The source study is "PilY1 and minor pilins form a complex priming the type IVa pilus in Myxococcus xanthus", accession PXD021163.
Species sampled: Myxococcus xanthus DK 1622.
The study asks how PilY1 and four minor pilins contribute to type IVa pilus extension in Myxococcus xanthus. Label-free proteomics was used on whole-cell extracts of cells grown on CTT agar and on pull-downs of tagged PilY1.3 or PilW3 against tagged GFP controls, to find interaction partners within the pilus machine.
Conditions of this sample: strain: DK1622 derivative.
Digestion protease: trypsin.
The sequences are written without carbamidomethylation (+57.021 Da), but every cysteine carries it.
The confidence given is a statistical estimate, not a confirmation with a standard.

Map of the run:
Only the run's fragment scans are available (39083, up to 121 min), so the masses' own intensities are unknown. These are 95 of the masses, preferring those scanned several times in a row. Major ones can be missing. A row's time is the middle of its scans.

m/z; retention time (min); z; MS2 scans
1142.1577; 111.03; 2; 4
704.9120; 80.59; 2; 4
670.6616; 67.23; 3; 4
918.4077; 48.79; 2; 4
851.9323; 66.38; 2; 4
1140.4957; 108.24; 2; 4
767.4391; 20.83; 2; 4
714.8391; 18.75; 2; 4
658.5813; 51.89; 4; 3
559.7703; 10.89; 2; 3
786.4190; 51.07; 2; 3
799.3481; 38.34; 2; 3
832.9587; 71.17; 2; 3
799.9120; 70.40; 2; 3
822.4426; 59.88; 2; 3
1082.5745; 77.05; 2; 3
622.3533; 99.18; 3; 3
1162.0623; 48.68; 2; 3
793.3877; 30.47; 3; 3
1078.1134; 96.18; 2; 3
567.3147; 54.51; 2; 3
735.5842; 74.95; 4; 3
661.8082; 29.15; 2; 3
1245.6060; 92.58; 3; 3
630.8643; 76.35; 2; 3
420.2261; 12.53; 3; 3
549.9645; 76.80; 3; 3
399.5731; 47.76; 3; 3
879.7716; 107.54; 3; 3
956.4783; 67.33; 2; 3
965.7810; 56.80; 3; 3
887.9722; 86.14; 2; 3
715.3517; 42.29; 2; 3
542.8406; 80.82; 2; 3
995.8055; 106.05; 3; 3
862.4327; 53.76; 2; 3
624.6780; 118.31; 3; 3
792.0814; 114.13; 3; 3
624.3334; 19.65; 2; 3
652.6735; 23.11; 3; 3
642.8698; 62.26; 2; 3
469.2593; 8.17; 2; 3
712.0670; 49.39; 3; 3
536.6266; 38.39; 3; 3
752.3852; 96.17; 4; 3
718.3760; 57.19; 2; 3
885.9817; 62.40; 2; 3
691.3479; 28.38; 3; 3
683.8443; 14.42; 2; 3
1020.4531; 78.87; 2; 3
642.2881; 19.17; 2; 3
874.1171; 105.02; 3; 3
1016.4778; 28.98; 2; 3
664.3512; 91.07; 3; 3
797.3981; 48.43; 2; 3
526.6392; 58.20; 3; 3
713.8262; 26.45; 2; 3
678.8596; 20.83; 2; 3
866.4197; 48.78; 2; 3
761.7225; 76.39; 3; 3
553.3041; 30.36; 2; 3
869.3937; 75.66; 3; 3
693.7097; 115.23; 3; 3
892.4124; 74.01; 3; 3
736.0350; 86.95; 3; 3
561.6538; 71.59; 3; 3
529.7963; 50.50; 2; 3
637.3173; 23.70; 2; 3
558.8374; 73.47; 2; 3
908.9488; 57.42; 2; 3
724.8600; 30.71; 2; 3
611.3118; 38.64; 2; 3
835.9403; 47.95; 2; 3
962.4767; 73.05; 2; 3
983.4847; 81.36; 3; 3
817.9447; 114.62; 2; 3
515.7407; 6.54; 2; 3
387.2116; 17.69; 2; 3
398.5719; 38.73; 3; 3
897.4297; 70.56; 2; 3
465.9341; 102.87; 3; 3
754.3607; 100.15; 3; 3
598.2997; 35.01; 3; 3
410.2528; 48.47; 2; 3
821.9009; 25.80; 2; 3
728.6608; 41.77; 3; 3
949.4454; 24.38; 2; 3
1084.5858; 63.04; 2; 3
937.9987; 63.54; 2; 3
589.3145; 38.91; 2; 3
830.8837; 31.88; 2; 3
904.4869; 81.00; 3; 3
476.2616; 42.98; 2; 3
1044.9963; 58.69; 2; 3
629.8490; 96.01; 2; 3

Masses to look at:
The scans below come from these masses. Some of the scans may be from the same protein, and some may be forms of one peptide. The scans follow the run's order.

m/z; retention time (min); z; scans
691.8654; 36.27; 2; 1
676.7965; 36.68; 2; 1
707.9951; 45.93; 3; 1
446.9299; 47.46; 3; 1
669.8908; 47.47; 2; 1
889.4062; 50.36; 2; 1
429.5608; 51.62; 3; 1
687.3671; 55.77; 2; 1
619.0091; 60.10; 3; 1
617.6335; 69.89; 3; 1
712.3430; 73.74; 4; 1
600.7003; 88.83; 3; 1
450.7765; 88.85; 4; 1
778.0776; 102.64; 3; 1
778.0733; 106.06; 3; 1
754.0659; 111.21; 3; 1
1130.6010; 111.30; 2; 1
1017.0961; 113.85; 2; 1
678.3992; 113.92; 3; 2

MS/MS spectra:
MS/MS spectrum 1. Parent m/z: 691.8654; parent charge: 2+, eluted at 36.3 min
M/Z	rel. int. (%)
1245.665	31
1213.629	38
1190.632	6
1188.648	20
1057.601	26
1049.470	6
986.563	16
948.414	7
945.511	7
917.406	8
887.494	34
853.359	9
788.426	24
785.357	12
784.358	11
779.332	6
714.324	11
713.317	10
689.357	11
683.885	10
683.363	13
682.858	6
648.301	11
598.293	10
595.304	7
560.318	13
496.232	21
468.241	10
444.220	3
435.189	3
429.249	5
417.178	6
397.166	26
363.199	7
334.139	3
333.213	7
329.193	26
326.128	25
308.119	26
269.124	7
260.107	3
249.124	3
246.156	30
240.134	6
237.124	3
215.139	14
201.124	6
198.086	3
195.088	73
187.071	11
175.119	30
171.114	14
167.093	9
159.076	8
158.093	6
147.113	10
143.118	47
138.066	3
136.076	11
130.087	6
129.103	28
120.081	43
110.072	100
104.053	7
Fragment matches:
104.053 Imm-M
110.072 Imm-H
143.118 int AV-CO
158.093 y1-NH3
159.076 int EG-CO
167.093 a2
171.114 int AV
175.119 y1
187.071 int EG
195.088 b2
215.139 int TI
260.107 int GMA
308.119 b3-H2O
326.128 b3
397.166 b4
468.241 a5
496.232 b5
560.318 y5
595.304 b6
682.858 p-H2O++
689.357 y6
788.426 y7
887.494 y8
986.563 y9
1057.601 y10
1188.648 y11
1245.665 y12
Plausible peptides:
1. HGMAVVVEGNTIR	99%

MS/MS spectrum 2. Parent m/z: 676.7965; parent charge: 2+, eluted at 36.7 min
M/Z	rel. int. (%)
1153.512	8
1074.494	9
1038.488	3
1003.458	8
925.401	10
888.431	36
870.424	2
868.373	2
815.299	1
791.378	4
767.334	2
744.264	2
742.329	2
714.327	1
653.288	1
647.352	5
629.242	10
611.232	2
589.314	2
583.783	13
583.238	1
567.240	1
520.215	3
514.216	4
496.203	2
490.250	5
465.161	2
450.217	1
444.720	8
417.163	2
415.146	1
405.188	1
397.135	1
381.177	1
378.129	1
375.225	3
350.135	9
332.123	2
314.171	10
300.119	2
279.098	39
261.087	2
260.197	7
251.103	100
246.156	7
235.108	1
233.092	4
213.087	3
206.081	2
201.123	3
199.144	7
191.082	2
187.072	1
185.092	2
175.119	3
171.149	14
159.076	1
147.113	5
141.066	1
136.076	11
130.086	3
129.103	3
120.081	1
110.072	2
Fragment matches:
129.103 y1-H2O
130.086 y1-NH3
136.076 Imm-Y
147.113 y1
159.076 int AD-CO
185.092 int DP-CO
187.072 int AD
213.087 int DP
235.108 int YA
251.103 a2
260.197 y2
261.087 b2-H2O
279.098 b2
300.119 int PDS
332.123 b3-H2O
350.135 b3
375.225 y3
415.146 int DPDS
417.163 int DSVD
444.720 y8++
465.161 b4
490.250 y4
514.216 int PDSVD
589.314 y5
629.242 int PDSVDD
791.378 y7
870.424 y8-H2O
888.431 y8
1003.458 y9
1074.494 y10
Plausible peptides:
1. DYADPDSVDDIK	99%

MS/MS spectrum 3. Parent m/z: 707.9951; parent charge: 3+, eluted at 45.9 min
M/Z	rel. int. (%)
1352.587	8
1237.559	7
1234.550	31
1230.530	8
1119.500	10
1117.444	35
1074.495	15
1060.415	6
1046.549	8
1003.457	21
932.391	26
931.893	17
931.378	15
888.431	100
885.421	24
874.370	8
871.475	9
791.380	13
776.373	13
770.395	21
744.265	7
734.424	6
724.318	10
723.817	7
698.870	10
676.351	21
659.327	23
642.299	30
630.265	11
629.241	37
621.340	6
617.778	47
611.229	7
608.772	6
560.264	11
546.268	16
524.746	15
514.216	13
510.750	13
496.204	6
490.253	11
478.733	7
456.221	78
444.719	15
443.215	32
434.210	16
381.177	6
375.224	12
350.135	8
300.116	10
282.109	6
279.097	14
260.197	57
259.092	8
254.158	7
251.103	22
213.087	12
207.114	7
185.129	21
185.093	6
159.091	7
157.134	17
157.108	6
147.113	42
Relative to scan 2, this peptide measures about 769.39 Da heavier. Shared peaks include scan 2's y2, y3, y4, y7, y8, y8++, y9 and y10. Moved by the same mass: scan 2's b4 to 1234.550 (b10 here).
Fragment matches:
147.113 y1
159.091 Imm-W
185.093 int PS
213.087 int DP
251.103 int DY-CO
260.197 y2
279.097 int DY
350.135 int DYA
375.224 y3
434.210 b7-H2O++
443.215 b7++
444.719 y8++
456.221 b4
490.253 y4
514.216 int PDSVD
524.746 b8++
560.264 b9++
608.772 b10-H2O++
617.778 b10++
629.241 int PDSVDD
642.299 b5
659.327 y6-NH3
676.351 y6
723.817 b12++
724.318 b12++ iso1
770.395 b6
791.380 y7
885.421 b7
888.431 y8
931.893 b16++
932.391 b16++ iso1
1003.457 y9
1074.495 y10
1234.550 b10
1237.559 y11
1352.587 y12
Plausible peptides:
1. RPSDWKDYADPDSVDDIK	99%

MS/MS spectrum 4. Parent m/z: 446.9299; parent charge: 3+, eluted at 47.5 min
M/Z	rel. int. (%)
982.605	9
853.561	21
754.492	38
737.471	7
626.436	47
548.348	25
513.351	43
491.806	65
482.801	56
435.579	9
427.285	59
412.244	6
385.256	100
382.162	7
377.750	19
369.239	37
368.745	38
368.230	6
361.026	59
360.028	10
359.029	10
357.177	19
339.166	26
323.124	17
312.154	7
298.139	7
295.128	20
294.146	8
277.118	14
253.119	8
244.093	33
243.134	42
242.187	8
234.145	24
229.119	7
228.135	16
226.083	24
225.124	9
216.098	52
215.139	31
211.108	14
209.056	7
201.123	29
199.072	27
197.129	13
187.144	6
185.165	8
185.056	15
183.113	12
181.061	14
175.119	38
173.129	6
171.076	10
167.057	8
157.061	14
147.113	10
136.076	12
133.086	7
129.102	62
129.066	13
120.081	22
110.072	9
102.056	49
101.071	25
Fragment matches:
101.071 Imm-Q
102.056 Imm-E
175.119 y1
201.123 int EV-CO
211.108 int EV-H2O
215.139 int EI-CO
216.098 a2
225.124 int EI-H2O
226.083 b2-H2O
228.135 int VQ
229.119 int EV
242.187 int LK
243.134 int EI
244.093 b2
339.166 b3-H2O
357.177 b3
368.230 y3-NH3
369.239 y6-NH3++
377.750 y6++
385.256 y3
427.285 y7++
482.801 y8-H2O++
491.806 y8++
513.351 y4
548.348 y9++
626.436 y5
737.471 y6-NH3
754.492 y6
853.561 y7
982.605 y8
Plausible peptides:
1. NEIEVQLKPLR	99%

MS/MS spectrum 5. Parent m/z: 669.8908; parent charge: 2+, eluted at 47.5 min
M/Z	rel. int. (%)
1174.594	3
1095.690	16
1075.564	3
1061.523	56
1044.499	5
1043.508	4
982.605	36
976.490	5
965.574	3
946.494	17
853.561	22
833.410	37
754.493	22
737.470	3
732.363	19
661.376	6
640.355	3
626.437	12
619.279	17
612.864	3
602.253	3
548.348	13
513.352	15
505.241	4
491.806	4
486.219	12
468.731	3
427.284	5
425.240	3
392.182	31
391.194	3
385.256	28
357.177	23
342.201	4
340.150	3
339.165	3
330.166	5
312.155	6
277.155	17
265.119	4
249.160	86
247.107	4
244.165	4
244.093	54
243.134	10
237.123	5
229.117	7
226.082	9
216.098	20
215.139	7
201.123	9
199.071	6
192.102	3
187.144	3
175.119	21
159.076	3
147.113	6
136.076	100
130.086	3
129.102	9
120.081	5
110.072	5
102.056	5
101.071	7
Same neutral mass as scan 4, at another charge and at about the same time. Recurring here: that scan's y4, y5, y6, y7, y7++, y8, y8++ and y9++.
Fragment matches:
101.071 Imm-Q
102.056 Imm-E
175.119 y1
216.098 a2
226.082 b2-H2O
244.093 b2
339.165 b3-H2O
340.150 b3-NH3
342.201 int IEV
357.177 b3
385.256 y3
427.284 y7++
486.219 b4
491.806 y8++
513.352 y4
548.348 y9++
612.864 y10++
626.437 y5
661.376 p-NH3++
737.470 y6-NH3
754.493 y6
853.561 y7
965.574 y8-NH3
982.605 y8
1095.690 y9
Plausible peptides:
1. NEIEVQLKPLR	99%
Another precursor seems to contribute: YIDLTINNSER, charge 2, m/z 669.34; its peaks: b2 277.155, y3 391.194, b3 392.182, y5 619.279, y6 732.363, y7 833.410, y8 946.494, y9 1061.523

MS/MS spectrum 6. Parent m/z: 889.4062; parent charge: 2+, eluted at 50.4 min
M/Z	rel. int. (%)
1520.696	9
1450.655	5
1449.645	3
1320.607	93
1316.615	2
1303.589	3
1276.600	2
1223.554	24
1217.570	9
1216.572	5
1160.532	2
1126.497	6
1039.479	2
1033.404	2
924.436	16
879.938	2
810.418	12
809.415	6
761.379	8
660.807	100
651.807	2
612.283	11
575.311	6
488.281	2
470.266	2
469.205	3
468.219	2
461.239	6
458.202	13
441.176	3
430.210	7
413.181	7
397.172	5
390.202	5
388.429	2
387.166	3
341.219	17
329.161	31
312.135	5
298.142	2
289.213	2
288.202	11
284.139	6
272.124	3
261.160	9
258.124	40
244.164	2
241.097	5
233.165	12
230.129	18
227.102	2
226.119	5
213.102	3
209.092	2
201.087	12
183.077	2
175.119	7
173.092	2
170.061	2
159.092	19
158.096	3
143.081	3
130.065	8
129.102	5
Fragment matches:
143.081 int AA
159.092 Imm-W
173.092 int AE-CO
175.119 y1
183.077 int AE-H2O
201.087 int AE
209.092 int EP-H2O
227.102 int EP
230.129 a2
258.124 b2
272.124 int AAE
288.202 y2
298.142 int AEP
329.161 b3
397.172 int PPSD
430.210 a4
458.202 b4
470.266 y4-H2O
488.281 y4
575.311 y5
612.283 y11++
651.807 y12-H2O++
660.807 y12++
761.379 y7
924.436 y8
1039.479 y9
1126.497 y10
1223.554 y11
1303.589 y12-NH3
1320.607 y12
1449.645 y13
1520.696 y14
Plausible peptides:
1. WAAEPPSDYGESAELR	99%
Another precursor seems to contribute: FIEAVGAYDPNQEPPK, charge 2, m/z 887.94; its peaks: y2 244.164, b2 261.160, y3 341.219, b3 390.202, b4 461.239, y7 809.415

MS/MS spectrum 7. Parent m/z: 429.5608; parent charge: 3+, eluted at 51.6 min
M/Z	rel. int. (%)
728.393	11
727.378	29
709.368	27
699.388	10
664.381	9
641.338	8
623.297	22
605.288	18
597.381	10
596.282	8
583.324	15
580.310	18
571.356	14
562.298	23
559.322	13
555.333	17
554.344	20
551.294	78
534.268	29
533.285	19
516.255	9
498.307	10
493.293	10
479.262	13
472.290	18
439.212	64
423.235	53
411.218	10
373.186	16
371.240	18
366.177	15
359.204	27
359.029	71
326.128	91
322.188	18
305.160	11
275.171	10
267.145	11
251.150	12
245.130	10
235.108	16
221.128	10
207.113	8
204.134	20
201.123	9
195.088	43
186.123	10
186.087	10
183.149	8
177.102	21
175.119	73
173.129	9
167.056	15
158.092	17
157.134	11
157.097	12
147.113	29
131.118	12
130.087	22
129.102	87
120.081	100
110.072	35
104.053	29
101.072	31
Fragment matches:
101.072 Imm-Q
104.053 Imm-M
110.072 Imm-H
120.081 Imm-F
158.092 y1-NH3
173.129 int SI-CO
175.119 y1
195.088 b2
201.123 int SI
245.130 int ML
267.145 y4-H2O++
305.160 y2-NH3
322.188 y2
326.128 b3
411.218 a4
423.235 y3
439.212 b4
533.285 y4-H2O
534.268 y4-NH3
551.294 y4
605.288 b6-H2O
623.297 b6
664.381 y5
Plausible peptides:
1. GHMLPSIQTFR	99%
Another precursor seems to contribute: LRVEVMSLPSR, charge 3, m/z 429.58; its peaks: y3 359.204, y4 472.290, b4 498.307, y5 559.322

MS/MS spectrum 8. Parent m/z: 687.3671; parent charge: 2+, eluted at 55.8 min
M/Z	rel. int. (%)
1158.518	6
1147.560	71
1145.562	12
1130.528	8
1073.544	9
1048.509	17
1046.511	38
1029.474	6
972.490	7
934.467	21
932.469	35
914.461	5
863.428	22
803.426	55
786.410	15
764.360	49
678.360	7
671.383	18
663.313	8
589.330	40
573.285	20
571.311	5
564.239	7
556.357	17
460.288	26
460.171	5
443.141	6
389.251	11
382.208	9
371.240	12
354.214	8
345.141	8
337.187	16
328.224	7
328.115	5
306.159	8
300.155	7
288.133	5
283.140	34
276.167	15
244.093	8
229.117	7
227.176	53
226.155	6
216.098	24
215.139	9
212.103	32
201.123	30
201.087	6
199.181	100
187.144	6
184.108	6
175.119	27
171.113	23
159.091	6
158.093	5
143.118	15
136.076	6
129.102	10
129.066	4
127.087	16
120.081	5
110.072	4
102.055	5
Fragment matches:
102.055 Imm-E
158.093 y1-NH3
175.119 y1
187.144 int LT-CO
199.181 a2
201.087 int EA
201.123 int VE-CO
215.139 int LT
216.098 int TN
227.176 b2
229.117 int VE
244.093 int NE
276.167 y2
300.155 int VEA
328.224 b3
345.141 int TNE
371.240 y3-H2O
389.251 y3
460.171 int TNED
460.288 y4
571.311 b5
589.330 y5
678.360 p-H2O++
803.426 y7
932.469 y8
1046.511 y9
1130.528 y10-NH3
1147.560 y10
Plausible peptides:
1. LLTNEDVEALTR	99%

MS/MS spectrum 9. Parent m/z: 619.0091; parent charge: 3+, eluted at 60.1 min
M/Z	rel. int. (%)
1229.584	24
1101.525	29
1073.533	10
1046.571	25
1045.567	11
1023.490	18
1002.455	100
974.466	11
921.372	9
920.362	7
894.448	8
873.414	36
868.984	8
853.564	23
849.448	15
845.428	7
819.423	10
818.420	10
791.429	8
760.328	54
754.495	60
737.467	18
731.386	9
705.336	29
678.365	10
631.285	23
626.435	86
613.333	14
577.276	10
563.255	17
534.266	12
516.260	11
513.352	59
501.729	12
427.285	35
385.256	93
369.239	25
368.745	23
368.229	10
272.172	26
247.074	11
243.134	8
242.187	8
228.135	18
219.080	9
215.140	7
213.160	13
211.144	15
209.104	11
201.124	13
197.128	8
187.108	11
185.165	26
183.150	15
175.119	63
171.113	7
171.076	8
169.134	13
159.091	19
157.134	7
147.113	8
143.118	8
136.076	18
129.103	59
Relative to scan 4, the neutral mass is about 516.24 Da heavier. The peaks in common include scan 4's y1, y3, y4, y5, y6, y7 and y7++. Moved by the same mass: that scan's b2 to 760.328 (b6 here), b3 to 873.414 (b7 here).
Fragment matches:
175.119 y1
183.150 int PL-CO
211.144 int PL
215.140 int EI-CO
219.080 a2
228.135 int VQ
242.187 int LK
243.134 int EI
247.074 b2
368.229 y3-NH3
369.239 y6-NH3++
385.256 y3
427.285 y7++
501.729 b8++
513.352 y4
516.260 b4
613.333 p-NH3+++
626.435 y5
631.285 b5
737.467 y6-NH3
754.495 y6
760.328 b6
853.564 y7
873.414 b7
974.466 a8
1002.455 b8
1073.533 a9
1101.525 b9
1229.584 b10
Plausible peptides:
1. DMIRN(deam)EIEVQLKPLR	99%

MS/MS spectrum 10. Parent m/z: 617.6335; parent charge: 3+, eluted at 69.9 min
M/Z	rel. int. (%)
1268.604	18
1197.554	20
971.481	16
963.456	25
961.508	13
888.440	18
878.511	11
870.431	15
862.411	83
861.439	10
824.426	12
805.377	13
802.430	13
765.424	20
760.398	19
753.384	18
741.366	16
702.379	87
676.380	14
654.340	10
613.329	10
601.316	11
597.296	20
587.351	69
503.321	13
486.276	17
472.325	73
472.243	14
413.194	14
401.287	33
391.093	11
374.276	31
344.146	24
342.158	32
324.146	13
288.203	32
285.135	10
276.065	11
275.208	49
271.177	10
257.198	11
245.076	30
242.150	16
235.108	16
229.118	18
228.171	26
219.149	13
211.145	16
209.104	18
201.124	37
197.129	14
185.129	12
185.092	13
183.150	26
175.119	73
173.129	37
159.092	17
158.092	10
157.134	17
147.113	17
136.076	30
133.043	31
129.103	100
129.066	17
Fragment matches:
129.066 b2
133.043 Imm-C(cam)
157.134 int AL-CO
158.092 y1-NH3
175.119 y1
185.129 int AL
209.104 int HA
235.108 int SF
242.150 b3
271.177 y2-NH3
276.065 int CD
285.135 int FH
288.203 y2
342.158 int GFH
391.093 int CDD
401.287 y3
413.194 int GFHA
472.325 y4
587.351 y5
654.340 b7
702.379 y6
741.366 b8
805.377 y14++
862.411 y7
870.431 b9-H2O
888.440 b9
963.456 y8
971.481 b10-H2O
1197.554 y10
1268.604 y11
Plausible peptides:
1. GALGFHASFTCDDALLR	99%

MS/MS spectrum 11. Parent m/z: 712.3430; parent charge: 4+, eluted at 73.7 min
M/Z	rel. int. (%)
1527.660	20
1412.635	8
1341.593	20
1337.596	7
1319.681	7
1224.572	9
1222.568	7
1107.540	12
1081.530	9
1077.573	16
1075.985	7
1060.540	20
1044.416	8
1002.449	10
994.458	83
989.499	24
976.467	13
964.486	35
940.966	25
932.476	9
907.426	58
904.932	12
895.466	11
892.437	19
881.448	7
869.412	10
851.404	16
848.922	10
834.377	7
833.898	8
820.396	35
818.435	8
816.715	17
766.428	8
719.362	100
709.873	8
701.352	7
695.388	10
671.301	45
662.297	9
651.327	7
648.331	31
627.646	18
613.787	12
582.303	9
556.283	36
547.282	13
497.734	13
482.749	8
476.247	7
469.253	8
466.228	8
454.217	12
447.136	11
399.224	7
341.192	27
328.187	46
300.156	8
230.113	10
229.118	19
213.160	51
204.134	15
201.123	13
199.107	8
Fragment matches:
199.107 int PT
201.123 int TV
204.134 y2
213.160 b2
229.118 int LD
300.156 int LDA
328.187 b3
341.192 y3
399.224 b4
447.136 int SEDD
454.217 y8++
469.253 y4
497.734 y9++
556.283 y5
582.303 int PTVFH
695.388 int PTVFHL
816.715 y22+++
820.396 y7
907.426 y8
994.458 y9
1002.449 y18++
1075.985 y19++
1107.540 y10
1222.568 y11
1224.572 y22++
1337.596 y12
Plausible peptides:
1. VLDAPTVFHLAESEDDLSSTYSQHGK	99%
Another precursor seems to contribute: KNFQGFELIAGNVATAEATR, charge 3, m/z 713.04; its peaks: y4 476.247, y5 547.282, y6 648.331, y8 818.435, b7 851.404, y9 932.476, b8 964.486, y10 989.499, y11 1060.540, b9 1077.573, b12 1319.681

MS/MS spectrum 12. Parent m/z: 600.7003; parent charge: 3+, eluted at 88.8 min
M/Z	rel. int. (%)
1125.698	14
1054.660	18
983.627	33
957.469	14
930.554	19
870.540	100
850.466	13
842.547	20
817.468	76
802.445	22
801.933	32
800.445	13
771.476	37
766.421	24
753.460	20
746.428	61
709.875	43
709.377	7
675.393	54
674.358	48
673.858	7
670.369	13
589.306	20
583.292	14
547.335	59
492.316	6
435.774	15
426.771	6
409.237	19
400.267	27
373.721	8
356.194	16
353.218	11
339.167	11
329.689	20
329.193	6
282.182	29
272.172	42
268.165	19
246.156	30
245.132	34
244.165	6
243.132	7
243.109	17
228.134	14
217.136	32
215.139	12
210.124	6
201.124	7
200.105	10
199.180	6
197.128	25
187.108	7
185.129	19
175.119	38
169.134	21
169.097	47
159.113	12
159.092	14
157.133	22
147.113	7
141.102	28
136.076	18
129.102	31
Fragment matches:
157.133 int LA-CO
159.113 int SV-CO
169.097 int SV-H2O
175.119 y1
185.129 int LA
187.108 int SV
200.105 int AQ
201.124 int SI
272.172 y2
329.689 y5-NH3++
373.721 y6++
400.267 y3
409.237 y7++
426.771 b8-H2O++
435.774 b8++
492.316 b9++
547.335 y4
675.393 y5
746.428 y6
753.460 b7-H2O
771.476 b7
800.445 y7-NH3
817.468 y7
842.547 a8
870.540 b8
930.554 y8
983.627 b9
1054.660 b10
1125.698 b11
Plausible peptides:
1. TSIRILSVLAAQFKPR	99%

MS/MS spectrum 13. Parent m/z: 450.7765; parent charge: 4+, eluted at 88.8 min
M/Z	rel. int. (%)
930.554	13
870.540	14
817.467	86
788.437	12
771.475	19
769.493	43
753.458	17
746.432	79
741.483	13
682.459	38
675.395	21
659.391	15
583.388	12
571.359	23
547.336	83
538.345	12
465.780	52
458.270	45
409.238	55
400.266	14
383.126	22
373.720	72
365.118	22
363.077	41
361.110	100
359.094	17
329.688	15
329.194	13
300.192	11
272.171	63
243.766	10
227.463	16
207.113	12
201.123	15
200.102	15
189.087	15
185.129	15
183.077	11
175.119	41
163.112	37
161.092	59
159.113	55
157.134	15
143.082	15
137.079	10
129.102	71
Same neutral mass as scan 12, at another charge and at about the same time. The peaks in common include that scan's y3, y4, y5, y6, y6++, y7, y7++ and y8.
Fragment matches:
143.082 int AA
157.134 int LA-CO
161.092 a2
175.119 y1
185.129 int LA
189.087 b2
200.102 int AQ
201.123 int SI
272.171 y2
300.192 int LSV
329.688 y5-NH3++
373.720 y6++
400.266 y3
409.238 y7++
458.270 b4
465.780 y8++
547.336 y4
571.359 b5
675.395 y5
746.432 y6
753.458 b7-H2O
771.475 b7
817.467 y7
870.540 b8
930.554 y8
Plausible peptides:
1. TSIRILSVLAAQFKPR	99%

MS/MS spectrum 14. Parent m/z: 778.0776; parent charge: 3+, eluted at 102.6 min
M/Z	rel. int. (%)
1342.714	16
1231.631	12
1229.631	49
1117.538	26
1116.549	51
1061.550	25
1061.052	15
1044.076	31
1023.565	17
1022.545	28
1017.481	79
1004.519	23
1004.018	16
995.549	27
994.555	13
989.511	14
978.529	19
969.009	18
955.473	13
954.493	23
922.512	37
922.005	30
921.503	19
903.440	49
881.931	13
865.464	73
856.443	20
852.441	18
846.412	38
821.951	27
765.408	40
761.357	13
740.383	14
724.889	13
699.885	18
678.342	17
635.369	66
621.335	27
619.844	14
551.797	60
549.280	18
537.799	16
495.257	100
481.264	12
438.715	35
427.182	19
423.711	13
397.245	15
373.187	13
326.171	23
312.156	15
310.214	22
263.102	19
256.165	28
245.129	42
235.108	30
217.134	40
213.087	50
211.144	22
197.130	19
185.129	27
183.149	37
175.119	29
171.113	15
Fragment matches:
175.119 y1
183.149 a2
211.144 b2
256.165 int ALA
312.156 int PDV
326.171 b3
423.711 y7++
427.182 int PDVD
495.257 b10++
549.280 y4
551.797 b11++
740.383 y13++
846.412 y7
852.441 b9
903.440 y8
989.511 b10
1017.481 y9
1061.052 y20++
1061.550 y20++ iso1
1116.549 y10
1229.631 y11
1342.714 y12
Plausible peptides:
1. LPDVDGALAHLLVNGPAELCTR at M+1	99%

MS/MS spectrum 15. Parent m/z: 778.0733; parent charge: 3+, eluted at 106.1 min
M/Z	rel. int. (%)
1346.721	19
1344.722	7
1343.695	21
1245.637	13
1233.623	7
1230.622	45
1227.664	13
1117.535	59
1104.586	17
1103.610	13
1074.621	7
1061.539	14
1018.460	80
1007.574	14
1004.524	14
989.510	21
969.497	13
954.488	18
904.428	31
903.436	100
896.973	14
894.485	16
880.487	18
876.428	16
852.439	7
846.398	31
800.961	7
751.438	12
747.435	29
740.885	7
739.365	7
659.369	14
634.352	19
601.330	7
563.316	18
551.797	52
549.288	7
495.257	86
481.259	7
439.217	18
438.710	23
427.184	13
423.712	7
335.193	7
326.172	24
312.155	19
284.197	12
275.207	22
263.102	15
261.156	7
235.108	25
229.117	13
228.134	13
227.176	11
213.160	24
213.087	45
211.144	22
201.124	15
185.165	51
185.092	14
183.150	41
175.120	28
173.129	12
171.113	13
Fragment matches:
175.120 y1
183.150 a2
185.092 int PD-CO
185.165 int LV-CO
211.144 b2
213.087 int PD
213.160 int LV
227.176 int LL
312.155 int PDV
326.172 b3
423.712 y7++
427.184 int PDVD
495.257 b10++
549.288 y4
551.797 b11++
740.885 y13++
852.439 b9
896.973 y17++
903.436 y8
954.488 y18++
989.510 b10
1018.460 y9
1061.539 y20++
1117.535 y10
1230.622 y11
1343.695 y12
Plausible peptides:
1. LPDVDGALAHLLVN(deam)GPAELCTR	98%

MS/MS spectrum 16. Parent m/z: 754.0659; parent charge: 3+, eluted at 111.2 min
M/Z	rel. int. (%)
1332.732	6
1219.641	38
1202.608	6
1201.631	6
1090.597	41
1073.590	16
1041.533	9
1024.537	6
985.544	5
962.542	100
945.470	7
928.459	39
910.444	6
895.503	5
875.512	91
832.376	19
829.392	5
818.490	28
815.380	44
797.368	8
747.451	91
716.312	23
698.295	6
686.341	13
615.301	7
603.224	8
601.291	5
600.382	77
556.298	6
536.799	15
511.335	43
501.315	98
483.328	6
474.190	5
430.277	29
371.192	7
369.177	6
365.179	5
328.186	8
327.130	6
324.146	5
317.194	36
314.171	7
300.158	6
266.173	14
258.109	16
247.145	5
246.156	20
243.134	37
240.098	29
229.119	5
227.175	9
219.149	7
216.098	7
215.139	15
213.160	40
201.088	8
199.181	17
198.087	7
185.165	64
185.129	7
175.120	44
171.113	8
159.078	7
Fragment matches:
159.078 int SA
171.113 int VA
175.120 y1
185.129 int AL
185.165 a2
198.087 int QS-H2O
199.181 int LL-CO
201.088 int AE
213.160 b2
215.139 int EL-CO
216.098 int QS
219.149 int FV-CO
227.175 int LL
229.119 int LD
240.098 int EQ-H2O
243.134 int EL
246.156 y2
247.145 int FV
258.109 int EQ
314.171 int AEL
317.194 y3
328.186 b3
371.192 int LEQ
430.277 y4
501.315 y5
536.799 y11-H2O++
600.382 y6
615.301 b6
686.341 b7
747.451 y7
797.368 b8-H2O
815.380 b8
818.490 y8
875.512 y9
910.444 b9-H2O
928.459 b9
962.542 y10
1041.533 b10
1090.597 y11
1201.631 y12-H2O
1202.608 y12-NH3
1219.641 y12
1332.732 y13
Plausible peptides:
1. VLDSAEAELLEQSGAFVALAAR	99%

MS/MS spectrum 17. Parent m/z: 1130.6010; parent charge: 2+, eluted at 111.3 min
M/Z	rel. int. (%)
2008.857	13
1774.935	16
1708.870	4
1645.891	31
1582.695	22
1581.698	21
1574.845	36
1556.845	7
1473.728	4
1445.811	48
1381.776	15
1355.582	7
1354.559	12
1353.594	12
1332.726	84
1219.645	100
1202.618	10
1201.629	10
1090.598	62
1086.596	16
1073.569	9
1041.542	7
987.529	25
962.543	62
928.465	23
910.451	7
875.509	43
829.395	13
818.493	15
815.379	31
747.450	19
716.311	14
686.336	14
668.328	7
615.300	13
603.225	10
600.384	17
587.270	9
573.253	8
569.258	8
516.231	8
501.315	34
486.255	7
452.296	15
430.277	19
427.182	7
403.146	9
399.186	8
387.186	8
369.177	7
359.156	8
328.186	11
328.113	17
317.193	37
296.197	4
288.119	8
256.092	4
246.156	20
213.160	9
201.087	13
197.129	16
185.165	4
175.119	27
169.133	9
Same neutral mass as scan 16, at another charge and at about the same time. Shared peaks include scan 16's y6, y7, y8, y9, y10, y11, y12 and y13.
Fragment matches:
175.119 y1
185.165 a2
201.087 int AE
213.160 b2
246.156 y2
288.119 int SAE
317.193 y3
328.186 b3
359.156 int SAEA
387.186 int LDSA
403.146 int DSAE
430.277 y4
486.255 b5
501.315 y5
600.384 y6
615.300 b6
668.328 b7-H2O
686.336 b7
747.450 y7
815.379 b8
818.493 y8
875.509 y9
910.451 b9-H2O
928.465 b9
962.543 y10
1041.542 b10
1073.569 y11-NH3
1090.598 y11
1201.629 y12-H2O
1202.618 y12-NH3
1219.645 y12
1332.726 y13
1445.811 y14
1556.845 y15-H2O
1574.845 y15
1645.891 y16
1774.935 y17
Plausible peptides:
1. VLDSAEAELLEQSGAFVALAAR	99%

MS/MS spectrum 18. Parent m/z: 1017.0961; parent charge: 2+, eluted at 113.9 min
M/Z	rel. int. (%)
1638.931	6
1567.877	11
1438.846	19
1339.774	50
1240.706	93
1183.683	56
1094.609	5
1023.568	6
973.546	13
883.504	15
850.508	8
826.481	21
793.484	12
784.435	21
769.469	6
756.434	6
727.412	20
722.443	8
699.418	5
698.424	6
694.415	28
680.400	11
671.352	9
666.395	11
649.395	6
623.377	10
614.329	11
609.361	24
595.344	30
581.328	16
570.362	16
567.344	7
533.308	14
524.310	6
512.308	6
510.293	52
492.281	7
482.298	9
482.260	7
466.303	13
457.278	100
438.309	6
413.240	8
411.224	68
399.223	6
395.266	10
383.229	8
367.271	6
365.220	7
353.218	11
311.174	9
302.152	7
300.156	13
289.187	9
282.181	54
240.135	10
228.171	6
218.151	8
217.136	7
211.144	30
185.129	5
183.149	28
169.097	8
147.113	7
Fragment matches:
147.113 y1
169.097 int AP
183.149 int PL-CO
185.129 b2
211.144 int PL
218.151 y2
240.135 int PAA
282.181 b3
289.187 y3
300.156 int AEV
311.174 int PAAA
353.218 int APLA
367.271 a4
395.266 b4
399.223 int AEVV
411.224 int PLAE
413.240 int LAEV
438.309 a5
457.278 y5
466.303 b5
510.293 int PLAEV
570.362 y6
595.344 b6
609.361 int PLAEVV
614.329 int PLFGAQ
694.415 b7
698.424 y7
793.484 b8
826.481 y9
850.508 b9
973.546 y10
1183.683 y12
1240.706 y13
1339.774 y14
1438.846 y15
1567.877 y16
1638.931 y17
Plausible peptides:
1. LAPLAEVVGPLFGAQIPAAAK	99%

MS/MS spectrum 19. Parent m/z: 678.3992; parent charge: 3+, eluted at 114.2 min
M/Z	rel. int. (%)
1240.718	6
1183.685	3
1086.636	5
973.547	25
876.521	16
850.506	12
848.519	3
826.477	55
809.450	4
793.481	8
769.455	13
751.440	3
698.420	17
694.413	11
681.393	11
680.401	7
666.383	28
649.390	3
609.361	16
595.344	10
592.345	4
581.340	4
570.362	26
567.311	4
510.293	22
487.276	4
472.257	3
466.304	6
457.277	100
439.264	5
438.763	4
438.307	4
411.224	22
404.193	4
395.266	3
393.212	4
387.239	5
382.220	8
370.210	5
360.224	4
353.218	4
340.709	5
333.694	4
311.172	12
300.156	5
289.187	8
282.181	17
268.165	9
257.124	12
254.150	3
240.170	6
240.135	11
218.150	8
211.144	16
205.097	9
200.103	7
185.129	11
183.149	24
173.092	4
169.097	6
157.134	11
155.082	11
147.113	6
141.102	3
The same neutral mass as scan 18, at another charge and at about the same time. Shared peaks include scan 18's y3, y5, y6, y7, y9, y10, y12 and y13.
Fragment matches:
141.102 int AP-CO
147.113 y1
155.082 int GP
157.134 a2
169.097 int AP
183.149 int PL-CO
185.129 b2
200.103 int AQ
205.097 int FG
211.144 int PL
218.150 y2
240.135 int PAA
254.150 int VGP
257.124 int GAQ
268.165 int GPL
282.181 b3
289.187 y3
300.156 int AEV
311.172 int PAAA
353.218 int APLA
360.224 y4
370.210 int GAQI
395.266 b4
404.193 int FGAQ
411.224 int PLAE
438.307 a5
457.277 y5
466.304 b5
487.276 y10++
510.293 int PLAEV
570.362 y6
592.345 y12++
595.344 b6
609.361 int PLAEVV
681.393 y7-NH3
694.413 b7
698.420 y7
769.455 y8
793.481 b8
809.450 y9-NH3
826.477 y9
850.506 b9
973.547 y10
1086.636 y11
1183.685 y12
1240.718 y13
Plausible peptides:
1. LAPLAEVVGPLFGAQIPAAAK	99%

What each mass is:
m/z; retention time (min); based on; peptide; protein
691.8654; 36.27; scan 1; HGMAVVVEGNTIR; Amidohydrolase domain protein (Q1D251)
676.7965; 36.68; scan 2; DYADPDSVDDIK; vegA
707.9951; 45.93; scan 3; RPSDWKDYADPDSVDDIK; vegA
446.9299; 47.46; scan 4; NEIEVQLKPLR; vegA
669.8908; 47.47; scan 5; NEIEVQLKPLR; vegA
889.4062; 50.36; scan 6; WAAEPPSDYGESAELR; Transcriptional regulator (Q1CZD5)
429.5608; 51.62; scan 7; GHMLPSIQTFR; Transcriptional regulator (Q1CZD5)
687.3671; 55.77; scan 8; LLTNEDVEALTR; Amidohydrolase domain protein (Q1D251)
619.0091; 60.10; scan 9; DMIRN(deam)EIEVQLKPLR; vegA
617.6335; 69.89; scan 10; GALGFHASFTCDDALLR; Amidohydrolase domain protein (Q1D251)
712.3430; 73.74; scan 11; VLDAPTVFHLAESEDDLSSTYSQHGK; Amidohydrolase domain protein (Q1D251)
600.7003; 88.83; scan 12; TSIRILSVLAAQFKPR; Transcriptional regulator (Q1CZD5)
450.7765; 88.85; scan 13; TSIRILSVLAAQFKPR; Transcriptional regulator (Q1CZD5)
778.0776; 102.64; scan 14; LPDVDGALAHLLVNGPAELCTR at M+1; Amidohydrolase domain protein (Q1D251)
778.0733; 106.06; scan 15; LPDVDGALAHLLVN(deam)GPAELCTR; Amidohydrolase domain protein (Q1D251)
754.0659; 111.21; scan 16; VLDSAEAELLEQSGAFVALAAR; Amidohydrolase domain protein (Q1D251)
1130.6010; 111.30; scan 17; VLDSAEAELLEQSGAFVALAAR; Amidohydrolase domain protein (Q1D251)
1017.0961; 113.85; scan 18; LAPLAEVVGPLFGAQIPAAAK; vegA
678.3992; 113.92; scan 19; LAPLAEVVGPLFGAQIPAAAK; vegA

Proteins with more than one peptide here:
- Scans 1, 8, 10, 11, 14, 15, 16 and 17: 6 peptides of Amidohydrolase domain protein (MXAN_5118, Q1D251). These scans cover residues 21-33, 98-109, 187-203, 211-236, 259-280 and 332-353 of its 441 residues.
- Scans 2, 3, 4, 5, 9, 18 and 19: 5 peptides of Vegetative protein (vegA, P07935). These scans cover residues 9-23, 46-66 and 140-157 of its 178 residues.
- Scans 6, 7, 12 and 13: 3 peptides of Transcriptional regulator (MXAN_6103, Q1CZD5). These scans cover residues 44-54, 78-93 and 105-120 of its 121 residues.